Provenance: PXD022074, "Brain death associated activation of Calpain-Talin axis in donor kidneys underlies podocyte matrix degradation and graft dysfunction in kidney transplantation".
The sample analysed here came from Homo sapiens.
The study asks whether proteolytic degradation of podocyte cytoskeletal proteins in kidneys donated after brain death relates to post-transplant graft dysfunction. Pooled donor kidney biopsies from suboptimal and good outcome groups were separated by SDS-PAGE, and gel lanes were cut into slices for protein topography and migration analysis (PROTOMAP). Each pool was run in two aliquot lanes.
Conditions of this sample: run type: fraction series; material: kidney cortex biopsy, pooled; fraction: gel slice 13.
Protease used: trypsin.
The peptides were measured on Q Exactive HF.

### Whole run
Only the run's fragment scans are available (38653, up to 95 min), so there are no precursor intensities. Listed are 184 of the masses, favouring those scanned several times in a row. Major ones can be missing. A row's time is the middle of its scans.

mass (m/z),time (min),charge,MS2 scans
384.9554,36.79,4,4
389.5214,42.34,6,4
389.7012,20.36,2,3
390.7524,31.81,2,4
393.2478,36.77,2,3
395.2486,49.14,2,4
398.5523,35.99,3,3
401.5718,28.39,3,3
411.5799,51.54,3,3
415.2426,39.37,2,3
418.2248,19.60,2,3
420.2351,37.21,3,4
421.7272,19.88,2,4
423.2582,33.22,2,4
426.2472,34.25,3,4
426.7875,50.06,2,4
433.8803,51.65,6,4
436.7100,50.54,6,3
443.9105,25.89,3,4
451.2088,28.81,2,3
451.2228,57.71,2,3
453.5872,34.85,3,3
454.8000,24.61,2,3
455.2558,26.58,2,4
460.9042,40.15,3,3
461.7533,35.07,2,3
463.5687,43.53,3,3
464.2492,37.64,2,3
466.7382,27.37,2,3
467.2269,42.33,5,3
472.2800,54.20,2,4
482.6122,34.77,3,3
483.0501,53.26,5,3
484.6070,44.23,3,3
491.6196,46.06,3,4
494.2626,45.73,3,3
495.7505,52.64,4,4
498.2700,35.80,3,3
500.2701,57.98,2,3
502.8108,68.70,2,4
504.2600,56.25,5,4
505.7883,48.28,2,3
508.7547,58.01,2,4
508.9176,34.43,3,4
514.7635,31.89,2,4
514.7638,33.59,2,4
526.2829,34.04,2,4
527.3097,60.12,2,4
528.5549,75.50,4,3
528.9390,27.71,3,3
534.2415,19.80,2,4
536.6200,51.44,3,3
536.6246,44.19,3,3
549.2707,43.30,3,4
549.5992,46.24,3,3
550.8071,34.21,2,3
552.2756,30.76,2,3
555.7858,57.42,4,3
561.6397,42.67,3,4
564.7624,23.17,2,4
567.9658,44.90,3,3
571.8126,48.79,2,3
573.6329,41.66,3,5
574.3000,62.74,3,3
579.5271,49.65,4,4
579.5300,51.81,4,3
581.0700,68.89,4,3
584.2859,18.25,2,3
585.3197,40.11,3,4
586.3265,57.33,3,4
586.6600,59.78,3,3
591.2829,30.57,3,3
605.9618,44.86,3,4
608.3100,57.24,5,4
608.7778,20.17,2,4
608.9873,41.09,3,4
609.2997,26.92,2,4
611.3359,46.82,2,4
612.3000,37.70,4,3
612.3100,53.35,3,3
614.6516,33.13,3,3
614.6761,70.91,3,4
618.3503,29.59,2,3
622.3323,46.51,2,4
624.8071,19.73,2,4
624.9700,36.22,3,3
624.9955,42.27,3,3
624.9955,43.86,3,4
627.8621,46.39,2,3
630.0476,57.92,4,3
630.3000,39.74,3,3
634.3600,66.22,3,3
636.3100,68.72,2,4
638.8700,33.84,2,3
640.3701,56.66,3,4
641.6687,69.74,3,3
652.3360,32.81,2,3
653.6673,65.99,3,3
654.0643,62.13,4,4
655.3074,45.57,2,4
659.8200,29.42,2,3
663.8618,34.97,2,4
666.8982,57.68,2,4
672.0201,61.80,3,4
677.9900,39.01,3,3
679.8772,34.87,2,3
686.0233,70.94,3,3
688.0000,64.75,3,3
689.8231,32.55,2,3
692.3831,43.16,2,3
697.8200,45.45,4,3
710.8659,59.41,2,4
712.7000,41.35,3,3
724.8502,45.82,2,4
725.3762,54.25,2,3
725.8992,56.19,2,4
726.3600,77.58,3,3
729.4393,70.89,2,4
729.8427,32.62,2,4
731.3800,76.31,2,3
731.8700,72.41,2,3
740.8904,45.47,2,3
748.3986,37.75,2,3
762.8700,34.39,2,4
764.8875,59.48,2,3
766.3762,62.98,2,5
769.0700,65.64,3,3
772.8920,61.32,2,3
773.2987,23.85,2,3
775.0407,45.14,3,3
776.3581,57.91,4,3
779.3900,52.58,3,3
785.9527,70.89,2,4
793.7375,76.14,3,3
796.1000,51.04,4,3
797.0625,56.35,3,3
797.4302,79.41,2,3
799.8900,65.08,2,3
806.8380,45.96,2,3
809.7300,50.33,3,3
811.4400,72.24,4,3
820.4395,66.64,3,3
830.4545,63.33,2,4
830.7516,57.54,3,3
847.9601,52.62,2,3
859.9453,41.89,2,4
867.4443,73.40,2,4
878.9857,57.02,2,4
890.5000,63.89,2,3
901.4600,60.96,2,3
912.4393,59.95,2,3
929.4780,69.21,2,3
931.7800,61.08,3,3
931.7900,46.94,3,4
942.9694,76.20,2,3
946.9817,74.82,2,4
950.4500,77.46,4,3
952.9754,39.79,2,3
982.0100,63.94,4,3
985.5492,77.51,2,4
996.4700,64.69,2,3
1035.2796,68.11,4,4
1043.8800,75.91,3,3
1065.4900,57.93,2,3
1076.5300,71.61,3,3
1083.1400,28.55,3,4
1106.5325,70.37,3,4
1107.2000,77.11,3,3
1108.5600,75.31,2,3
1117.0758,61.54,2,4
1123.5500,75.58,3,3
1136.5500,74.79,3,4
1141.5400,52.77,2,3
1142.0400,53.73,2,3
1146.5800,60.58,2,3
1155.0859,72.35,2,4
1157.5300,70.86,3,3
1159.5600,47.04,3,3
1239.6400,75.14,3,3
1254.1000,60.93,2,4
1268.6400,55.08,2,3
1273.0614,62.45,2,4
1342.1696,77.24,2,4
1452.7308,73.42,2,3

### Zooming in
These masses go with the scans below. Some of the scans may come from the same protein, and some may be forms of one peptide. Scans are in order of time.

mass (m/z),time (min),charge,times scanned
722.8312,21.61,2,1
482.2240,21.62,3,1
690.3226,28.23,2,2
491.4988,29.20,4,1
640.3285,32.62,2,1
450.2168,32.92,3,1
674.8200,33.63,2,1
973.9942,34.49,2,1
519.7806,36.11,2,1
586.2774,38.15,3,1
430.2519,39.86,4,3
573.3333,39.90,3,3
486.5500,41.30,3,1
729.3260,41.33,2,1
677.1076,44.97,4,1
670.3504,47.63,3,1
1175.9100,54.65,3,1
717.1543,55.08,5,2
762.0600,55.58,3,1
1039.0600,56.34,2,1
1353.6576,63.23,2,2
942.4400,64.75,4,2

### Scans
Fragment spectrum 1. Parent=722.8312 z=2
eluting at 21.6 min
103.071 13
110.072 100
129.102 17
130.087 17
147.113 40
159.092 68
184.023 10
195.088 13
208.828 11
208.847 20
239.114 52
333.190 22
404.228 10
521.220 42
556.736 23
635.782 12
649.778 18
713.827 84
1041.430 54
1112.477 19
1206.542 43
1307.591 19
First choice: HTGGGRESGSDAWK
Conf.: 0.90
Runners-up: none
Protein: Alpha-aminoadipic semialdehyde dehydrogenase (ALDH7A1, P49419)
Identified fragments: 110.072 [H immonium] | 129.102 [y1-H2O] | 130.087 [y1-NH3] | 147.113 [y1] | 159.092 [W immonium] | 239.114 [b2] | 333.190 [y2] | 404.228 [y3] | 521.220 [b11++] | 556.736 [b12++] | 649.778 [b13++] | 713.827 [prec-H2O++] | 1041.430 [b11] | 1112.477 [b12] | 1206.542 [y12] | 1307.591 [y13]

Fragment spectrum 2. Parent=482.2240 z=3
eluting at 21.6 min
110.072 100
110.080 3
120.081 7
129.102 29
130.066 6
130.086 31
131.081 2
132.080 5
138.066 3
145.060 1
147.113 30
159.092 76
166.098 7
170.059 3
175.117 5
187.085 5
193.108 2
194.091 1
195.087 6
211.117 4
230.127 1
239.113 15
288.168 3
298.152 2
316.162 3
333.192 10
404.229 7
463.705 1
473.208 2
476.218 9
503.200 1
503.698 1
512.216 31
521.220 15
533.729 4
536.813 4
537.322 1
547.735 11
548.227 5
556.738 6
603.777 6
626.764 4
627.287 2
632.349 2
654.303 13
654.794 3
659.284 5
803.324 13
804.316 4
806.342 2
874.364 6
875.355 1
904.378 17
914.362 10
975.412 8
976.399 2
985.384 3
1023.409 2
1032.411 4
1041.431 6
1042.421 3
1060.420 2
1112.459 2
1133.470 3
Same neutral mass as scan 1, in a different charge state and at about the same time. The peaks in common include that scan's b2, b11, b11++, b12, b12++, y1, y2 and y3.
First choice: HTGGGRESGSDAWK
Conf.: 0.90
Runners-up: none
Protein: Alpha-aminoadipic semialdehyde dehydrogenase (ALDH7A1, P49419)
Identified fragments: 110.072 [H immonium] | 129.102 [y1-H2O] | 130.086 [y1-NH3] | 145.060 [internal SG] | 147.113 [y1] | 159.092 [W immonium] | 211.117 [a2] | 239.113 [b2] | 316.162 [y2-NH3] | 333.192 [y2] | 404.229 [y3] | 463.705 [b10++] | 476.218 [prec-H2O+++] | 512.216 [b11-H2O++] | 521.220 [b11++] | 547.735 [b12-H2O++] | 548.227 [b12-NH3++] | 556.738 [b12++] | 603.777 [y12++] | 654.303 [y13++] | 1041.431 [b11] | 1112.459 [b12]

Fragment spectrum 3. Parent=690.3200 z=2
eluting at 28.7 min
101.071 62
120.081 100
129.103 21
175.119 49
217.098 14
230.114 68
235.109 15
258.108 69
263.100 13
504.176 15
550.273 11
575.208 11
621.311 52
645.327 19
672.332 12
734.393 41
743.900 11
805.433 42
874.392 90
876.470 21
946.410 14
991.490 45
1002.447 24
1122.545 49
First choice: AE[+57.0215]MDAAIASC[+57.0215]KR
Conf.: 0.40
Runners-up: [+57.0215]-AEMDAAIASC[+57.0215]KR (prob. 0.35)
Too few site-determining ions to place the modification firmly.
Protein: Methylmalonate-semialdehyde/malonate-semialdehyde dehydrogenase [acylating], mitochondrial (ALDH6A1, Q02252), if the peptide is right
Identified fragments for the first candidate: 175.119 [y1] | 230.114 [a2] | 258.108 [b2] | 504.176 [b4] | 550.273 [y4] | 575.208 [b5] | 621.311 [y5] | 734.393 [y6] | 805.433 [y7] | 876.470 [y8] | 991.490 [y9] | 1122.545 [y10]

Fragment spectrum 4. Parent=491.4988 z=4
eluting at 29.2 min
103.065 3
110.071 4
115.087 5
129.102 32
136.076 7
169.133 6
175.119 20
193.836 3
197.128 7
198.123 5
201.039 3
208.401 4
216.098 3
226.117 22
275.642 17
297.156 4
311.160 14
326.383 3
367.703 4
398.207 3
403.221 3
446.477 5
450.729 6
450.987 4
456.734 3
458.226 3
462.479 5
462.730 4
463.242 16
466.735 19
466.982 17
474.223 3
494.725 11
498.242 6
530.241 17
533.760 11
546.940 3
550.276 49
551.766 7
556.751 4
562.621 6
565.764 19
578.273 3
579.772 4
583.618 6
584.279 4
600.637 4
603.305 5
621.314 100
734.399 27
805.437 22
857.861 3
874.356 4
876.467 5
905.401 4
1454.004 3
First choice: VPQATKAEM[+15.9949]DAAIASC[+57.0215]KR
Conf.: 0.99
Runners-up: none
Protein: Methylmalonate-semialdehyde/malonate-semialdehyde dehydrogenase [acylating], mitochondrial (ALDH6A1, Q02252)
Identified fragments: 169.133 [a2] | 175.119 [y1] | 197.128 [b2] | 198.123 [internal PQ-CO] | 226.117 [internal PQ] | 275.642 [y4++] | 297.156 [internal PQA] | 311.160 [y5++] | 367.703 [y6++] | 403.221 [y7++] | 463.242 [y3] | 466.735 [y17++++] | 466.982 [y17++++ iso1] | 546.940 [y15+++] | 550.276 [y4] | 579.772 [b11++] | 603.305 [y5-H2O] | 621.314 [y5] | 734.399 [y6] | 805.437 [y7] | 876.467 [y8]

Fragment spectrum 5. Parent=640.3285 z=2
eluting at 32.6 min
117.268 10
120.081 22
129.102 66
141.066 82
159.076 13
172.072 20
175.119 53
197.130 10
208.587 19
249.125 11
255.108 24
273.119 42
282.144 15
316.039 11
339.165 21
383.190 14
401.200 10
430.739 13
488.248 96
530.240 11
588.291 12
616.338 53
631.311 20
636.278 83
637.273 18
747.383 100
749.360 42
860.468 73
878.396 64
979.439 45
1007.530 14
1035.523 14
First choice: GNTFLMKPSER
Conf.: 0.99
Runners-up: none
Protein: Methylmalonate-semialdehyde/malonate-semialdehyde dehydrogenase [acylating], mitochondrial (ALDH6A1, Q02252)
Identified fragments: 120.081 [F immonium] | 172.072 [b2] | 175.119 [y1] | 249.125 [internal TF] | 255.108 [b3-H2O] | 273.119 [b3] | 430.739 [y7++] | 488.248 [y4] | 616.338 [y5] | 747.383 [y6] | 860.468 [y7] | 1007.530 [y8]

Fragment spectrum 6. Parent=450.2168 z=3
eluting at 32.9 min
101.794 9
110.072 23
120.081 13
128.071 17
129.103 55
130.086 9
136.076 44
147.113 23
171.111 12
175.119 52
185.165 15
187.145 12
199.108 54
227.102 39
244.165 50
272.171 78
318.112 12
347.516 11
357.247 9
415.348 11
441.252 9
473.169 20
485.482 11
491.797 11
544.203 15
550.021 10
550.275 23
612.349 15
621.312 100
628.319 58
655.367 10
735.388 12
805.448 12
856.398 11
Against scan 4, the neutral mass is about 614.34 Da lighter. The peaks in common include that scan's y1, y4 and y5.
First choice: [+26.0157]-AEMDAAIASC[+57.0215]KR
Conf.: 0.85
Runners-up: none
Protein: Methylmalonate-semialdehyde/malonate-semialdehyde dehydrogenase [acylating], mitochondrial (ALDH6A1, Q02252)
Identified fragments: 175.119 [y1] | 199.108 [a2] | 227.102 [b2] | 318.112 [internal MDA] | 473.169 [b4] | 544.203 [b5] | 550.275 [y4] | 621.312 [y5]

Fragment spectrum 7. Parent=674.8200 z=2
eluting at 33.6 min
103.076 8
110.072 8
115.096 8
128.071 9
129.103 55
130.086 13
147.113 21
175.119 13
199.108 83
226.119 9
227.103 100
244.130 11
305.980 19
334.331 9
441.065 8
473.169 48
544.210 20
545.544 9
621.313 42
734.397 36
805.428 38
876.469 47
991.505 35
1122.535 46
Same neutral mass as scan 6, in a different charge state. The peaks in common include scan 6's b2, b4, b5, y1 and y5.
First choice: [+26.0157]-AEMDAAIASC[+57.0215]KR
Conf.: 0.85
Runners-up: none
Protein: Methylmalonate-semialdehyde/malonate-semialdehyde dehydrogenase [acylating], mitochondrial (ALDH6A1, Q02252)
Identified fragments: 175.119 [y1] | 199.108 [a2] | 227.103 [b2] | 473.169 [b4] | 544.210 [b5] | 621.313 [y5] | 734.397 [y6] | 805.428 [y7] | 876.469 [y8] | 991.505 [y9] | 1122.535 [y10]

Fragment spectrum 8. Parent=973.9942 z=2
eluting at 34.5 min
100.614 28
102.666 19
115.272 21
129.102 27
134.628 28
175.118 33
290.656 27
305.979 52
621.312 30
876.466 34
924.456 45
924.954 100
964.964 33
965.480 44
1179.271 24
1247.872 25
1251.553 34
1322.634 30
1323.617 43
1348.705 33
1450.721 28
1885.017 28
Against scan 4, the neutral mass is about 15.99 Da lighter. Shared peaks include that scan's y1, y5 and y8.
First choice: VPQATKAEMDAAIASC[+57.0215]KR
Conf.: 0.90
Runners-up: none
Protein: Methylmalonate-semialdehyde/malonate-semialdehyde dehydrogenase [acylating], mitochondrial (ALDH6A1, Q02252)
Identified fragments: 175.118 [y1] | 621.312 [y5] | 876.466 [y8] | 924.456 [y17++] | 965.480 [prec-NH3++] | 1322.634 [y12] | 1450.721 [y13]

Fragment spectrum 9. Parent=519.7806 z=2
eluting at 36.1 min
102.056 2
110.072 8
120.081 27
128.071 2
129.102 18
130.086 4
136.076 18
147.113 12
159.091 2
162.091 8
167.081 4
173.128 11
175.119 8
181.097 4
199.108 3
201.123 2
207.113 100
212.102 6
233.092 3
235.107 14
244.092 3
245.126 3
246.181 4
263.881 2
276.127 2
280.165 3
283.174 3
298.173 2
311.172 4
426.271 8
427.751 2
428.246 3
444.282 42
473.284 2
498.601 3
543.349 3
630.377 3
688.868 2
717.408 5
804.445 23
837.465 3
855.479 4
First choice: SFSSSVPTVK
Conf.: 0.99
Runners-up: none
Protein: Methylmalonate-semialdehyde/malonate-semialdehyde dehydrogenase [acylating], mitochondrial (ALDH6A1, Q02252)
Identified fragments: 120.081 [F immonium] | 129.102 [y1-H2O] | 130.086 [y1-NH3] | 147.113 [y1] | 173.128 [internal TV-CO] | 181.097 [internal PT-H2O] | 199.108 [internal PT] | 201.123 [internal TV] | 207.113 [a2] | 235.107 [b2] | 246.181 [y2] | 426.271 [y4-H2O] | 444.282 [y4] | 543.349 [y5] | 630.377 [y6] | 717.408 [y7] | 804.445 [y8]

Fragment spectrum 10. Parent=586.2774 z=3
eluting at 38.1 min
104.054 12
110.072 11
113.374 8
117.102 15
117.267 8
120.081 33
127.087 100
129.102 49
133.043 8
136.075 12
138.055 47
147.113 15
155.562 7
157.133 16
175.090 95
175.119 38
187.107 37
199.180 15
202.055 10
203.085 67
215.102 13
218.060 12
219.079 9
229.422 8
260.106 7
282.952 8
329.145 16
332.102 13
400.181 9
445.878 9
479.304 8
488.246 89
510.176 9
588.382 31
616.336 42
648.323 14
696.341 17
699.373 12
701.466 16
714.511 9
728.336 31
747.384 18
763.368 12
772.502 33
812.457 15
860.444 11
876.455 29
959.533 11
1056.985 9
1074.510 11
Against scan 5, this peptide measures about 477.17 Da heavier. Recurring here: scan 5's y1, y4 and y5.
First choice: AMVC[+57.0215]GNTFLM[+15.9949]KPSER
Conf.: 0.99
Runners-up: none
Protein: Methylmalonate-semialdehyde/malonate-semialdehyde dehydrogenase [acylating], mitochondrial (ALDH6A1, Q02252)
Identified fragments: 104.054 [M immonium] | 120.081 [F immonium] | 133.043 [C(cam) immonium] | 175.090 [a2] | 175.119 [y1] | 203.085 [b2] | 218.060 [internal C[+57.0215]G] | 260.106 [internal VC[+57.0215]] | 332.102 [internal C[+57.0215]GN] | 488.246 [y4] | 616.336 [y5] | 648.323 [y11++] | 696.341 [y12-CH4SO++] | 699.373 [y6-CH4SO] | 728.336 [y12++] | 763.368 [y6] | 812.457 [y7-CH4SO] | 876.455 [y7] | 959.533 [y8-CH4SO]

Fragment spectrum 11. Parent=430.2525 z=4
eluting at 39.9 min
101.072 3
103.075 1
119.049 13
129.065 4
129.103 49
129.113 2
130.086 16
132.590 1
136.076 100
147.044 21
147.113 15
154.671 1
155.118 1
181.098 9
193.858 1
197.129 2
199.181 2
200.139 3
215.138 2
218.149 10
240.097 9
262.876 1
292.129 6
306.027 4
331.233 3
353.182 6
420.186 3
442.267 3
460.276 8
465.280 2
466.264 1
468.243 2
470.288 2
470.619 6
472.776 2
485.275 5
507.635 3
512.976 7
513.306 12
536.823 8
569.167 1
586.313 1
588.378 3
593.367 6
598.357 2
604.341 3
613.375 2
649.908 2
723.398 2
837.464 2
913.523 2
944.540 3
First choice: YQQLIKENLKEIAK
Conf.: 0.99
Runners-up: none
Protein: Methylmalonate-semialdehyde/malonate-semialdehyde dehydrogenase [acylating], mitochondrial (ALDH6A1, Q02252)
Identified fragments: 101.072 [Q immonium] | 129.103 [y1-H2O] | 130.086 [y1-NH3] | 136.076 [Y immonium] | 147.113 [y1] | 200.139 [y2-H2O] | 218.149 [y2] | 292.129 [b2] | 331.233 [y3] | 420.186 [b3] | 442.267 [y4-H2O] | 460.276 [y4] | 472.776 [y8++] | 485.275 [internal IKEN] | 536.823 [y9++] | 588.378 [y5] | 593.367 [y10++] | 649.908 [y11++] | 944.540 [y8]

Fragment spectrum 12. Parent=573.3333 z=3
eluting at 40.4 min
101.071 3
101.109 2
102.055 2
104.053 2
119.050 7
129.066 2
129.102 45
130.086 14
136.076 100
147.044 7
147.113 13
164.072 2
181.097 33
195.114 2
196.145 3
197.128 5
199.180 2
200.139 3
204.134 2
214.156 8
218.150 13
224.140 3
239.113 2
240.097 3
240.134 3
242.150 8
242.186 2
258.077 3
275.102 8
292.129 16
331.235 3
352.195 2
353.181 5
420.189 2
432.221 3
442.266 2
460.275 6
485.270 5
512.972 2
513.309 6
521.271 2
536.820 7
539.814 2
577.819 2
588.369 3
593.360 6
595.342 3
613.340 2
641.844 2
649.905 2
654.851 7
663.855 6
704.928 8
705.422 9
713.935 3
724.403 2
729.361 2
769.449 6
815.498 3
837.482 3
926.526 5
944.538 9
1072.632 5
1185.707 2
Same neutral mass as scan 11, at another charge. Recurring here: that scan's y2, y3, y4, y5, y8, y9++, y10++ and y11++.
First choice: YQQLIKENLKEIAK
Conf.: 0.99
Runners-up: none
Protein: Methylmalonate-semialdehyde/malonate-semialdehyde dehydrogenase [acylating], mitochondrial (ALDH6A1, Q02252)
Identified fragments: 101.071 [Q immonium] | 101.109 [K immonium] | 102.055 [E immonium] | 129.102 [y1-H2O] | 130.086 [y1-NH3] | 136.076 [Y immonium] | 147.113 [y1] | 200.139 [y2-H2O] | 214.156 [internal QL-CO] | 218.150 [y2] | 242.150 [internal QL] | 242.186 [internal IK] | 275.102 [b2-NH3] | 292.129 [b2] | 331.235 [y3] | 420.189 [b3] | 442.266 [y4-H2O] | 460.275 [y4] | 485.270 [internal IKEN] | 536.820 [y9++] | 588.369 [y5] | 593.360 [y10++] | 649.905 [y11++] | 704.928 [y12-H2O++] | 705.422 [y12-NH3++] | 713.935 [y12++] | 769.449 [y13-NH3++] | 815.498 [y7] | 926.526 [y8-H2O] | 944.538 [y8] | 1072.632 [y9] | 1185.707 [y10]

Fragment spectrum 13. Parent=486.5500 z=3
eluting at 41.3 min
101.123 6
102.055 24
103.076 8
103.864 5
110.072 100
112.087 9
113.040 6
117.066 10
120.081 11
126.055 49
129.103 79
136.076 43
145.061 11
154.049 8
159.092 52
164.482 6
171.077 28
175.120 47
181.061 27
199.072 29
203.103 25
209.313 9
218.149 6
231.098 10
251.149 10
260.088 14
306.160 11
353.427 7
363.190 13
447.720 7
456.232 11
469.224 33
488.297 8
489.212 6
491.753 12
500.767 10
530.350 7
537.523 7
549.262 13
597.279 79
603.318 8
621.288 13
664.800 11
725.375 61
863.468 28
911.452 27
First choice: ESGSDAWKQYMR
Conf.: 0.90
Runners-up: none
Protein: Alpha-aminoadipic semialdehyde dehydrogenase (ALDH7A1, P49419)
Identified fragments: 102.055 [a1] | 112.087 [R-NH3 immonium] | 117.066 [internal SG-CO] | 136.076 [Y immonium] | 145.061 [internal SG] | 159.092 [W immonium] | 175.120 [y1] | 199.072 [b2-H2O] | 260.088 [internal GSD] | 306.160 [y2] | 363.190 [y5++] | 447.720 [y6-NH3++] | 456.232 [y6++] | 469.224 [y3] | 491.753 [y7++] | 549.262 [y8++] | 597.279 [y4] | 621.288 [y10++] | 664.800 [y11++] | 725.375 [y5] | 911.452 [y6]

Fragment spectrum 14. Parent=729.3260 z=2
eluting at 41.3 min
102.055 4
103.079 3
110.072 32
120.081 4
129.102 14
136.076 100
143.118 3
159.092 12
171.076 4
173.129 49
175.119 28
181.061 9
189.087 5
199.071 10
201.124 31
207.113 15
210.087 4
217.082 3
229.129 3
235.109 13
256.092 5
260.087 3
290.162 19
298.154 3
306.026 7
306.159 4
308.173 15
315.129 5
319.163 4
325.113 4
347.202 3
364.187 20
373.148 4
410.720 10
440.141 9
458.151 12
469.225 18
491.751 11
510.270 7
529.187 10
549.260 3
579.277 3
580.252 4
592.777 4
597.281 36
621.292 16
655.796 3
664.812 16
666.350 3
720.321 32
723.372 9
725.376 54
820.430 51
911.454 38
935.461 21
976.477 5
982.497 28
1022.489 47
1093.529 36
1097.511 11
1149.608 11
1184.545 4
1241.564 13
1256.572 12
Same neutral mass as scan 13, in a different charge state and at about the same time. The peaks in common include that scan's y3, y4, y5, y6, y7++, y8++, y10++ and y11++.
First choice: ESGSDAWKQYMR
Conf.: 0.99
Runners-up: none
Protein: Alpha-aminoadipic semialdehyde dehydrogenase (ALDH7A1, P49419)
Identified fragments: 102.055 [a1] | 136.076 [Y immonium] | 159.092 [W immonium] | 175.119 [y1] | 189.087 [a2] | 199.071 [b2-H2O] | 217.082 [b2] | 256.092 [b3-H2O] | 260.087 [internal GSD] | 306.159 [y2] | 373.148 [internal DAW] | 458.151 [b5-H2O] | 469.225 [y3] | 491.751 [y7++] | 529.187 [b6-H2O] | 549.260 [y8++] | 580.252 [y4-NH3] | 592.777 [y9++] | 597.281 [y4] | 621.292 [y10++] | 655.796 [y11-H2O++] | 664.812 [y11++] | 720.321 [prec-H2O++] | 725.376 [y5] | 911.454 [y6] | 982.497 [y7] | 1097.511 [y8] | 1184.545 [y9] | 1241.564 [y10]

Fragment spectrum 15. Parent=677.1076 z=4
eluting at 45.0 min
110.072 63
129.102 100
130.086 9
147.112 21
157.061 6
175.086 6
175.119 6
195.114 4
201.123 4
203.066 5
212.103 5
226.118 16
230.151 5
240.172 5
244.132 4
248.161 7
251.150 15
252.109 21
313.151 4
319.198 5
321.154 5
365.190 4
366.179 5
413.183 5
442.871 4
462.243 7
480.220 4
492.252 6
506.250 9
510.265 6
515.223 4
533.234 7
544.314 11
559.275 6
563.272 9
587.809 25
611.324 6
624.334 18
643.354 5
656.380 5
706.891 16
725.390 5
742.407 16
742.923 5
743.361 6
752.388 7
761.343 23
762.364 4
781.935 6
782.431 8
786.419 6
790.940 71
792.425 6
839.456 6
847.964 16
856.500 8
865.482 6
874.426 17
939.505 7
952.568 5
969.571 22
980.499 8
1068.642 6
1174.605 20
First choice: SDKW[+15.9949]IDIHNPATNEVIGRVPQATK
Conf.: 0.90
Runners-up: none
Protein: Methylmalonate-semialdehyde/malonate-semialdehyde dehydrogenase [acylating], mitochondrial (ALDH6A1, Q02252)
Identified fragments: 110.072 [H immonium] | 129.102 [y1-H2O] | 130.086 [y1-NH3] | 147.112 [y1] | 203.066 [b2] | 212.103 [internal NP] | 226.118 [internal PQ] | 230.151 [y2-H2O] | 248.161 [y2] | 251.150 [internal IH] | 252.109 [internal HN] | 313.151 [b3-H2O] | 319.198 [y3] | 365.190 [internal IHN] | 366.179 [internal DIH] | 462.243 [internal IHNP] | 480.220 [internal DIHN] | 506.250 [b8++] | 515.223 [b4-H2O] | 533.234 [b4] | 544.314 [y5] | 563.272 [b9++] | 611.324 [y17+++] | 656.380 [y12++] | 706.891 [y13++] | 742.407 [y14++] | 761.343 [b6] | 781.935 [y15-H2O++] | 782.431 [y15-NH3++] | 790.940 [y15++] | 792.425 [y21+++] | 839.456 [y16-NH3++] | 847.964 [y16++] | 856.500 [y8] | 874.426 [b7] | 952.568 [y9-NH3] | 969.571 [y9] | 1068.642 [y10]

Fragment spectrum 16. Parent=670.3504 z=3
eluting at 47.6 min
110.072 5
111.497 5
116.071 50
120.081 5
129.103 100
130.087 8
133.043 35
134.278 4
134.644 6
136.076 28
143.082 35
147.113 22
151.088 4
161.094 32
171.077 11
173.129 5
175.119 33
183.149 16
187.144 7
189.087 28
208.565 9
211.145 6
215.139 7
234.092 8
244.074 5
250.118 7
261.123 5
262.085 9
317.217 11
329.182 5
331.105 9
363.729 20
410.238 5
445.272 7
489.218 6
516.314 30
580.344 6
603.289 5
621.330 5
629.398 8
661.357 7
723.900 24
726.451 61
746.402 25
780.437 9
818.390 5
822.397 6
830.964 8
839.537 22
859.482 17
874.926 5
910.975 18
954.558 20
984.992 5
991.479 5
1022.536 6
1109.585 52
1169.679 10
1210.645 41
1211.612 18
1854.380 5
First choice: STC[+57.0215]TINYSKDLPLAQGIK
Conf.: 0.99
Runners-up: none
Protein: Alpha-aminoadipic semialdehyde dehydrogenase (ALDH7A1, P49419)
Identified fragments: 129.103 [y1-H2O] | 130.087 [y1-NH3] | 133.043 [C(cam) immonium] | 136.076 [Y immonium] | 147.113 [y1] | 161.094 [a2] | 171.077 [b2-H2O] | 189.087 [b2] | 317.217 [y3] | 329.182 [internal TIN] | 331.105 [b3-H2O] | 363.729 [y7++] | 410.238 [internal PLAQ] | 445.272 [y4] | 516.314 [y5] | 580.344 [internal PLAQGI] | 629.398 [y6] | 723.900 [y13++] | 726.451 [y7] | 780.437 [y14++] | 830.964 [y15++] | 839.537 [y8] | 910.975 [y16++] | 954.558 [y9] | 1169.679 [y11]

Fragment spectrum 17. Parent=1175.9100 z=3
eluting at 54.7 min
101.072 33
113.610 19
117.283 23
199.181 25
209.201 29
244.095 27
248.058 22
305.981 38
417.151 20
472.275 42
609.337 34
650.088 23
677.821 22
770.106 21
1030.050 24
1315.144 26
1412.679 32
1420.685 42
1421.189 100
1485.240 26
First choice: LLQDSGAPDGTLN[+0.9840]IIHGQHEAVNFIC[+57.0215]DHPDIK
Conf.: 0.25
Runners-up: LLQDSGAPDGTLNIIHGQHEAVN[+0.9840]FIC[+57.0215]DHPDIK (prob. 0.20); LLQDSGAPDGTLNIIHGQ[+0.9840]HEAVNFIC[+57.0215]DHPDIK (prob. 0.05)
Too few site-determining ions to place the modification firmly.
Protein: Methylmalonate-semialdehyde/malonate-semialdehyde dehydrogenase [acylating], mitochondrial (ALDH6A1, Q02252), if the peptide is right
Identified fragments for the first candidate: 101.072 [Q immonium] | 199.181 [a2] | 244.095 [internal QD] | 472.275 [y4] | 609.337 [y5] | 1315.144 [y23++] | 1412.679 [y25-NH3++] | 1421.189 [y25++] | 1485.240 [y27++]

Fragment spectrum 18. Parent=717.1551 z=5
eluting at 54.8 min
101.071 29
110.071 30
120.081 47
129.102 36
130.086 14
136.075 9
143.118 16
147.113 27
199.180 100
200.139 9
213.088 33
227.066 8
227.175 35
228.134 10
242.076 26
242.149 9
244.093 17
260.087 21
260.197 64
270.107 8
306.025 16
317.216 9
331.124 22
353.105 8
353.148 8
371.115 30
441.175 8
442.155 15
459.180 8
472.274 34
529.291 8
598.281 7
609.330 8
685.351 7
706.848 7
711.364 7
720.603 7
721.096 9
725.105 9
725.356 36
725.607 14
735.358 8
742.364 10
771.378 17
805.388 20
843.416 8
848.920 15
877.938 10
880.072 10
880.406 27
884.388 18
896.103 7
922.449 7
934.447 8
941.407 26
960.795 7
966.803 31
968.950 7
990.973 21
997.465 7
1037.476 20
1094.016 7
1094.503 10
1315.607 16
First choice: LLQDSGAPDGTLNIIHGQHEAVNFIC[+57.0215]D[+57.0215]HPDIK
Conf.: 0.15
Runners-up: LLQDSGAPDGTLNIIHGQH[+57.0215]EAVNFIC[+57.0215]DHPDIK (prob. 0.10); LLQDSGAPDGTLNIIHGQHE[+57.0215]AVNFIC[+57.0215]DHPDIK (prob. 0.05)
Too few site-determining ions to place the modification firmly.
Protein: Methylmalonate-semialdehyde/malonate-semialdehyde dehydrogenase [acylating], mitochondrial (ALDH6A1, Q02252), if the peptide is right
Identified fragments for the first candidate: 101.071 [Q immonium] | 110.071 [H immonium] | 120.081 [F immonium] | 129.102 [y1-H2O] | 130.086 [y1-NH3] | 147.113 [y1] | 199.180 [a2] | 200.139 [internal LN-CO] | 213.088 [internal PD] | 227.175 [b2] | 228.134 [internal LN] | 242.076 [internal DSG-H2O] | 242.149 [internal LQ] | 244.093 [internal QD] | 260.087 [internal DSG] | 260.197 [y2] | 270.107 [internal PDG] | 331.124 [internal QDS] | 472.274 [y4] | 598.281 [internal PDGTLN] | 609.330 [y5] | 685.351 [b7] | 805.388 [y20+++] | 843.416 [b24+++] | 880.406 [b9-NH3] | 934.447 [b26+++] | 941.407 [y7] | 968.950 [y16++] | 1037.476 [y17++] | 1094.016 [y18++] | 1315.607 [y10]

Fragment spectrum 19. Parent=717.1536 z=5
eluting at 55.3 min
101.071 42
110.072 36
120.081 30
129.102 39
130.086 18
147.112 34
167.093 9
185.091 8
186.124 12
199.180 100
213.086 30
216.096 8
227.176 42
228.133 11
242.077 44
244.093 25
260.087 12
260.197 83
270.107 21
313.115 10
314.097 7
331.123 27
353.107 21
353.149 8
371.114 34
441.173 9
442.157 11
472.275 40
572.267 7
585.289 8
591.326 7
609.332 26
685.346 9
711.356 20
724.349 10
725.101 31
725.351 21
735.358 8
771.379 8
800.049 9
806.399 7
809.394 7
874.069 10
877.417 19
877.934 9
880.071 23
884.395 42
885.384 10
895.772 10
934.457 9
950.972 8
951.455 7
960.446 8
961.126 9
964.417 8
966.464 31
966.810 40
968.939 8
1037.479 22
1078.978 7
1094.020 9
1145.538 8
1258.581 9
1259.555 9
First choice: LLQDSGAPDGTLNIIHGQH[+57.0215]EAVNFIC[+57.0215]DHPDIK
Conf.: 0.20
Runners-up: LLQDSGAPDGTLNIIHGQHE[+57.0215]AVNFIC[+57.0215]DHPDIK (prob. 0.10); LLQDSGAPDGTLNIIH[+57.0215]GQHEAVNFIC[+57.0215]DHPDIK (prob. 0.05)
Too few site-determining ions to place the modification firmly.
Protein: Methylmalonate-semialdehyde/malonate-semialdehyde dehydrogenase [acylating], mitochondrial (ALDH6A1, Q02252), if the peptide is right
Identified fragments for the first candidate: 101.071 [Q immonium] | 110.072 [H immonium] | 120.081 [F immonium] | 129.102 [y1-H2O] | 130.086 [y1-NH3] | 147.112 [y1] | 185.091 [internal PD-CO] | 199.180 [a2] | 213.086 [internal PD] | 216.096 [internal SGA] | 227.176 [b2] | 228.133 [internal LN] | 242.077 [internal DSG-H2O] | 244.093 [internal QD] | 260.087 [internal DSG] | 260.197 [y2] | 270.107 [internal PDG] | 313.115 [internal QDS-H2O] | 331.123 [internal QDS] | 472.275 [y4] | 591.326 [y5-H2O] | 609.332 [y5] | 685.346 [b7] | 724.349 [y6] | 884.395 [y7] | 895.772 [y23+++] | 960.446 [y16-NH3++] | 966.464 [y25+++] | 968.939 [y16++] | 1037.479 [y17++] | 1094.020 [y18++] | 1258.581 [y10]

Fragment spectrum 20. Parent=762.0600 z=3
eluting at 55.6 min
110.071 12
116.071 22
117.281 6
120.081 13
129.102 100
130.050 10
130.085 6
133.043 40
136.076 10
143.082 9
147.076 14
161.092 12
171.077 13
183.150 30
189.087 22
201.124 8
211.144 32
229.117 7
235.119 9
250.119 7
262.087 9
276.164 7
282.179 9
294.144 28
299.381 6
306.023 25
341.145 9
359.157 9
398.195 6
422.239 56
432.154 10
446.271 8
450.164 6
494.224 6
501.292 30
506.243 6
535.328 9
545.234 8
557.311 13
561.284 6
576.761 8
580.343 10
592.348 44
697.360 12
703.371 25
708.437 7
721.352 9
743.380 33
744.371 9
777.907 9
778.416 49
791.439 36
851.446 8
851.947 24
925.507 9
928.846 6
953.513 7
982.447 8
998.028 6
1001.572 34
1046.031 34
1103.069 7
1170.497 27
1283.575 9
Relative to scan 16, the neutral mass is about 275.13 Da heavier. Recurring here: that scan's b2. Shifted by that mass, divided by the ion's charge: scan 16's y1 to 422.239 (y3 here), y3 to 592.348 (y5 here), y5 to 791.439 (y7 here), y7 to 1001.572 (y9 here), y7++ to 501.292 (y9++ here).
First choice: STC[+57.0215]TINYSKDLPLAQGIKFQ
Conf.: 0.99
Runners-up: none
Protein: Alpha-aminoadipic semialdehyde dehydrogenase (ALDH7A1, P49419)
Identified fragments: 120.081 [F immonium] | 130.050 [y1-NH3] | 133.043 [C(cam) immonium] | 136.076 [Y immonium] | 147.076 [y1] | 161.092 [a2] | 171.077 [b2-H2O] | 189.087 [b2] | 282.179 [internal PLA] | 294.144 [y2] | 422.239 [y3] | 432.154 [b4-H2O] | 450.164 [b4] | 494.224 [internal YSKD] | 501.292 [y9++] | 535.328 [y4] | 545.234 [b5-H2O] | 580.343 [internal PLAQGI] | 592.348 [y5] | 703.371 [y6-NH3] | 791.439 [y7] | 1001.572 [y9] | 1170.497 [b10] | 1283.575 [b11]

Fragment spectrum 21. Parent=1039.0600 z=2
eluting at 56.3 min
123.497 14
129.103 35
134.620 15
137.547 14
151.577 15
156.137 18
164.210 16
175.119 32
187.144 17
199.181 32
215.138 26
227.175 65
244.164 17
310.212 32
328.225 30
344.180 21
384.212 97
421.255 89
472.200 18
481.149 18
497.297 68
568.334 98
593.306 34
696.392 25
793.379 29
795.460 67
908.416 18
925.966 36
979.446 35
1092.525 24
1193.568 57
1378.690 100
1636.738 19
First choice: LITLEQGKTLADAEGDVFR as its M+1 isotope
Conf.: 0.90
Runners-up: LITLEQ[+0.9840]GKTLADAEGDVFR (prob. 0.10)
Deamidation and a 13C precursor both add about 1 Da.
Protein: Methylmalonate-semialdehyde/malonate-semialdehyde dehydrogenase [acylating], mitochondrial (ALDH6A1, Q02252)
Identified fragments for the first candidate: 175.119 [y1] | 187.144 [internal IT-CO] | 199.181 [a2] | 215.138 [internal IT] | 227.175 [b2] | 310.212 [b3-H2O] | 328.225 [b3] | 344.180 [internal TLE] | 421.255 [y3] | 593.306 [y5] | 793.379 [y7] | 908.416 [y8] | 979.446 [y9] | 1092.525 [y10] | 1193.568 [y11] | 1378.690 [y13]

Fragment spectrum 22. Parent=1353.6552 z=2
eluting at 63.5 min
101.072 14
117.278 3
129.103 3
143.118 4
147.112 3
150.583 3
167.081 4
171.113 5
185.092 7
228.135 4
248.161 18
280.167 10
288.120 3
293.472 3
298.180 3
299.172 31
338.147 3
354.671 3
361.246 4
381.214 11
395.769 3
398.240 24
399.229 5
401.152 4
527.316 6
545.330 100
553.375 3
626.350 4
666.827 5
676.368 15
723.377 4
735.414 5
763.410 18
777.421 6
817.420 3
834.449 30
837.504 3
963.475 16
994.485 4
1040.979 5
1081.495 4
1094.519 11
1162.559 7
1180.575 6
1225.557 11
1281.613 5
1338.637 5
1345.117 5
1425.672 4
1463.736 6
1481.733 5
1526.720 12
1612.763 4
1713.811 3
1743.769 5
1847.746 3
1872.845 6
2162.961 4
First choice: GLQVVEHAC[+57.0215]SVTSLMMGETMPSITK
Conf.: 0.99
Runners-up: none
Protein: Methylmalonate-semialdehyde/malonate-semialdehyde dehydrogenase [acylating], mitochondrial (ALDH6A1, Q02252)
Identified fragments: 101.072 [Q immonium] | 129.103 [y1-H2O] | 143.118 [a2] | 147.112 [y1] | 167.081 [internal PS-H2O] | 171.113 [b2] | 185.092 [internal PS] | 228.135 [internal QV] | 248.161 [y2] | 288.120 [internal GET] | 299.172 [b3] | 338.147 [internal EHA] | 361.246 [y3] | 381.214 [b4-NH3] | 398.240 [b4] | 527.316 [y5-H2O] | 545.330 [y5] | 626.350 [b6] | 676.368 [y6] | 735.414 [a7] | 763.410 [b7] | 777.421 [y7] | 817.420 [b8-NH3] | 834.449 [b8] | 963.475 [y9] | 994.485 [b9] | 1040.979 [y19++] | 1081.495 [b10] | 1094.519 [y10] | 1162.559 [b11-H2O] | 1180.575 [b11] | 1225.557 [y11] | 1281.613 [b12] | 1338.637 [y12] | 1345.117 [prec-NH3++] | 1425.672 [y13] | 1463.736 [b14-H2O] | 1481.733 [b14] | 1526.720 [y14] | 1612.763 [b15] | 1872.845 [y17]

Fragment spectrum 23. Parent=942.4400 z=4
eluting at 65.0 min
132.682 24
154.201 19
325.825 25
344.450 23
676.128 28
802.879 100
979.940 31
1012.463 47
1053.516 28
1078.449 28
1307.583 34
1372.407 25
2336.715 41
First choice: GLQVVEHAC[+57.0215]SVTSLMMGETMPSITKDM[+15.9949]DLYSYR as its M+1 isotope
Conf.: 0.55
Runners-up: none
Protein: Methylmalonate-semialdehyde/malonate-semialdehyde dehydrogenase [acylating], mitochondrial (ALDH6A1, Q02252), if the peptide is right
Identified fragments: 802.879 [y13++] | 1078.449 [y8] | 1307.583 [y10]

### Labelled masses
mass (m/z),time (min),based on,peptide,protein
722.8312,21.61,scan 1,HTGGGRESGSDAWK,ALDH7A1
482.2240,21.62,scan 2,HTGGGRESGSDAWK,ALDH7A1
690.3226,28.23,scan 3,AE[+57.0215]MDAAIASC[+57.0215]KR (only a guess),"ALDH6A1, if the peptide is right"
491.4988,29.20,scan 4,VPQATKAEM[+15.9949]DAAIASC[+57.0215]KR,ALDH6A1
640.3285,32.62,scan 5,GNTFLMKPSER,ALDH6A1
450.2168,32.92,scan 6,[+26.0157]-AEMDAAIASC[+57.0215]KR,ALDH6A1
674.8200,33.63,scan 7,[+26.0157]-AEMDAAIASC[+57.0215]KR,ALDH6A1
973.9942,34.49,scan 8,VPQATKAEMDAAIASC[+57.0215]KR,ALDH6A1
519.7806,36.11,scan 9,SFSSSVPTVK,ALDH6A1
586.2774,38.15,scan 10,AMVC[+57.0215]GNTFLM[+15.9949]KPSER,ALDH6A1
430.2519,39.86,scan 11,YQQLIKENLKEIAK,ALDH6A1
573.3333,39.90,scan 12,YQQLIKENLKEIAK,ALDH6A1
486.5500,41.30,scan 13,ESGSDAWKQYMR,ALDH7A1
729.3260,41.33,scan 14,ESGSDAWKQYMR,ALDH7A1
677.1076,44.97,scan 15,SDKW[+15.9949]IDIHNPATNEVIGRVPQATK,ALDH6A1
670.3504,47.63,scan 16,STC[+57.0215]TINYSKDLPLAQGIK,ALDH7A1
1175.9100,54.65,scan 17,LLQDSGAPDGTLN[+0.9840]IIHGQHEAVNFIC[+57.0215]DHPDIK (only a guess),"ALDH6A1, if the peptide is right"
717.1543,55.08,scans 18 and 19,LLQDSGAPDGTLNIIHGQH[+57.0215]EAVNFIC[+57.0215]DHPDIK (only a guess),"ALDH6A1, if the peptide is right"
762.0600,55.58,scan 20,STC[+57.0215]TINYSKDLPLAQGIKFQ,ALDH7A1
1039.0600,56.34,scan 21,LITLEQGKTLADAEGDVFR as its M+1 isotope,ALDH6A1
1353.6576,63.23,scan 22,GLQVVEHAC[+57.0215]SVTSLMMGETMPSITK,ALDH6A1
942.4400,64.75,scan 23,GLQVVEHAC[+57.0215]SVTSLMMGETMPSITKDM[+15.9949]DLYSYR as its M+1 isotope (uncertain),"ALDH6A1, if the peptide is right"

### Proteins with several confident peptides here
- Scans 1, 2, 13, 14, 16 and 20: 4 peptides of Alpha-aminoadipic semialdehyde dehydrogenase (ALDH7A1, P49419). These scans cover residues 501-518 and 520-539 of its 539 residues.
- Scans 4, 5, 6, 7, 8, 9, 10, 11, 12, 15, 21 and 22: 9 peptides of Methylmalonate-semialdehyde/malonate-semialdehyde dehydrogenase [acylating], mitochondrial (ALDH6A1, Q02252). These scans cover residues 32-41, 53-88, 108-165 and 199-213 of its 535 residues. Scans 3, 17, 18, 19 and 23 may belong here too.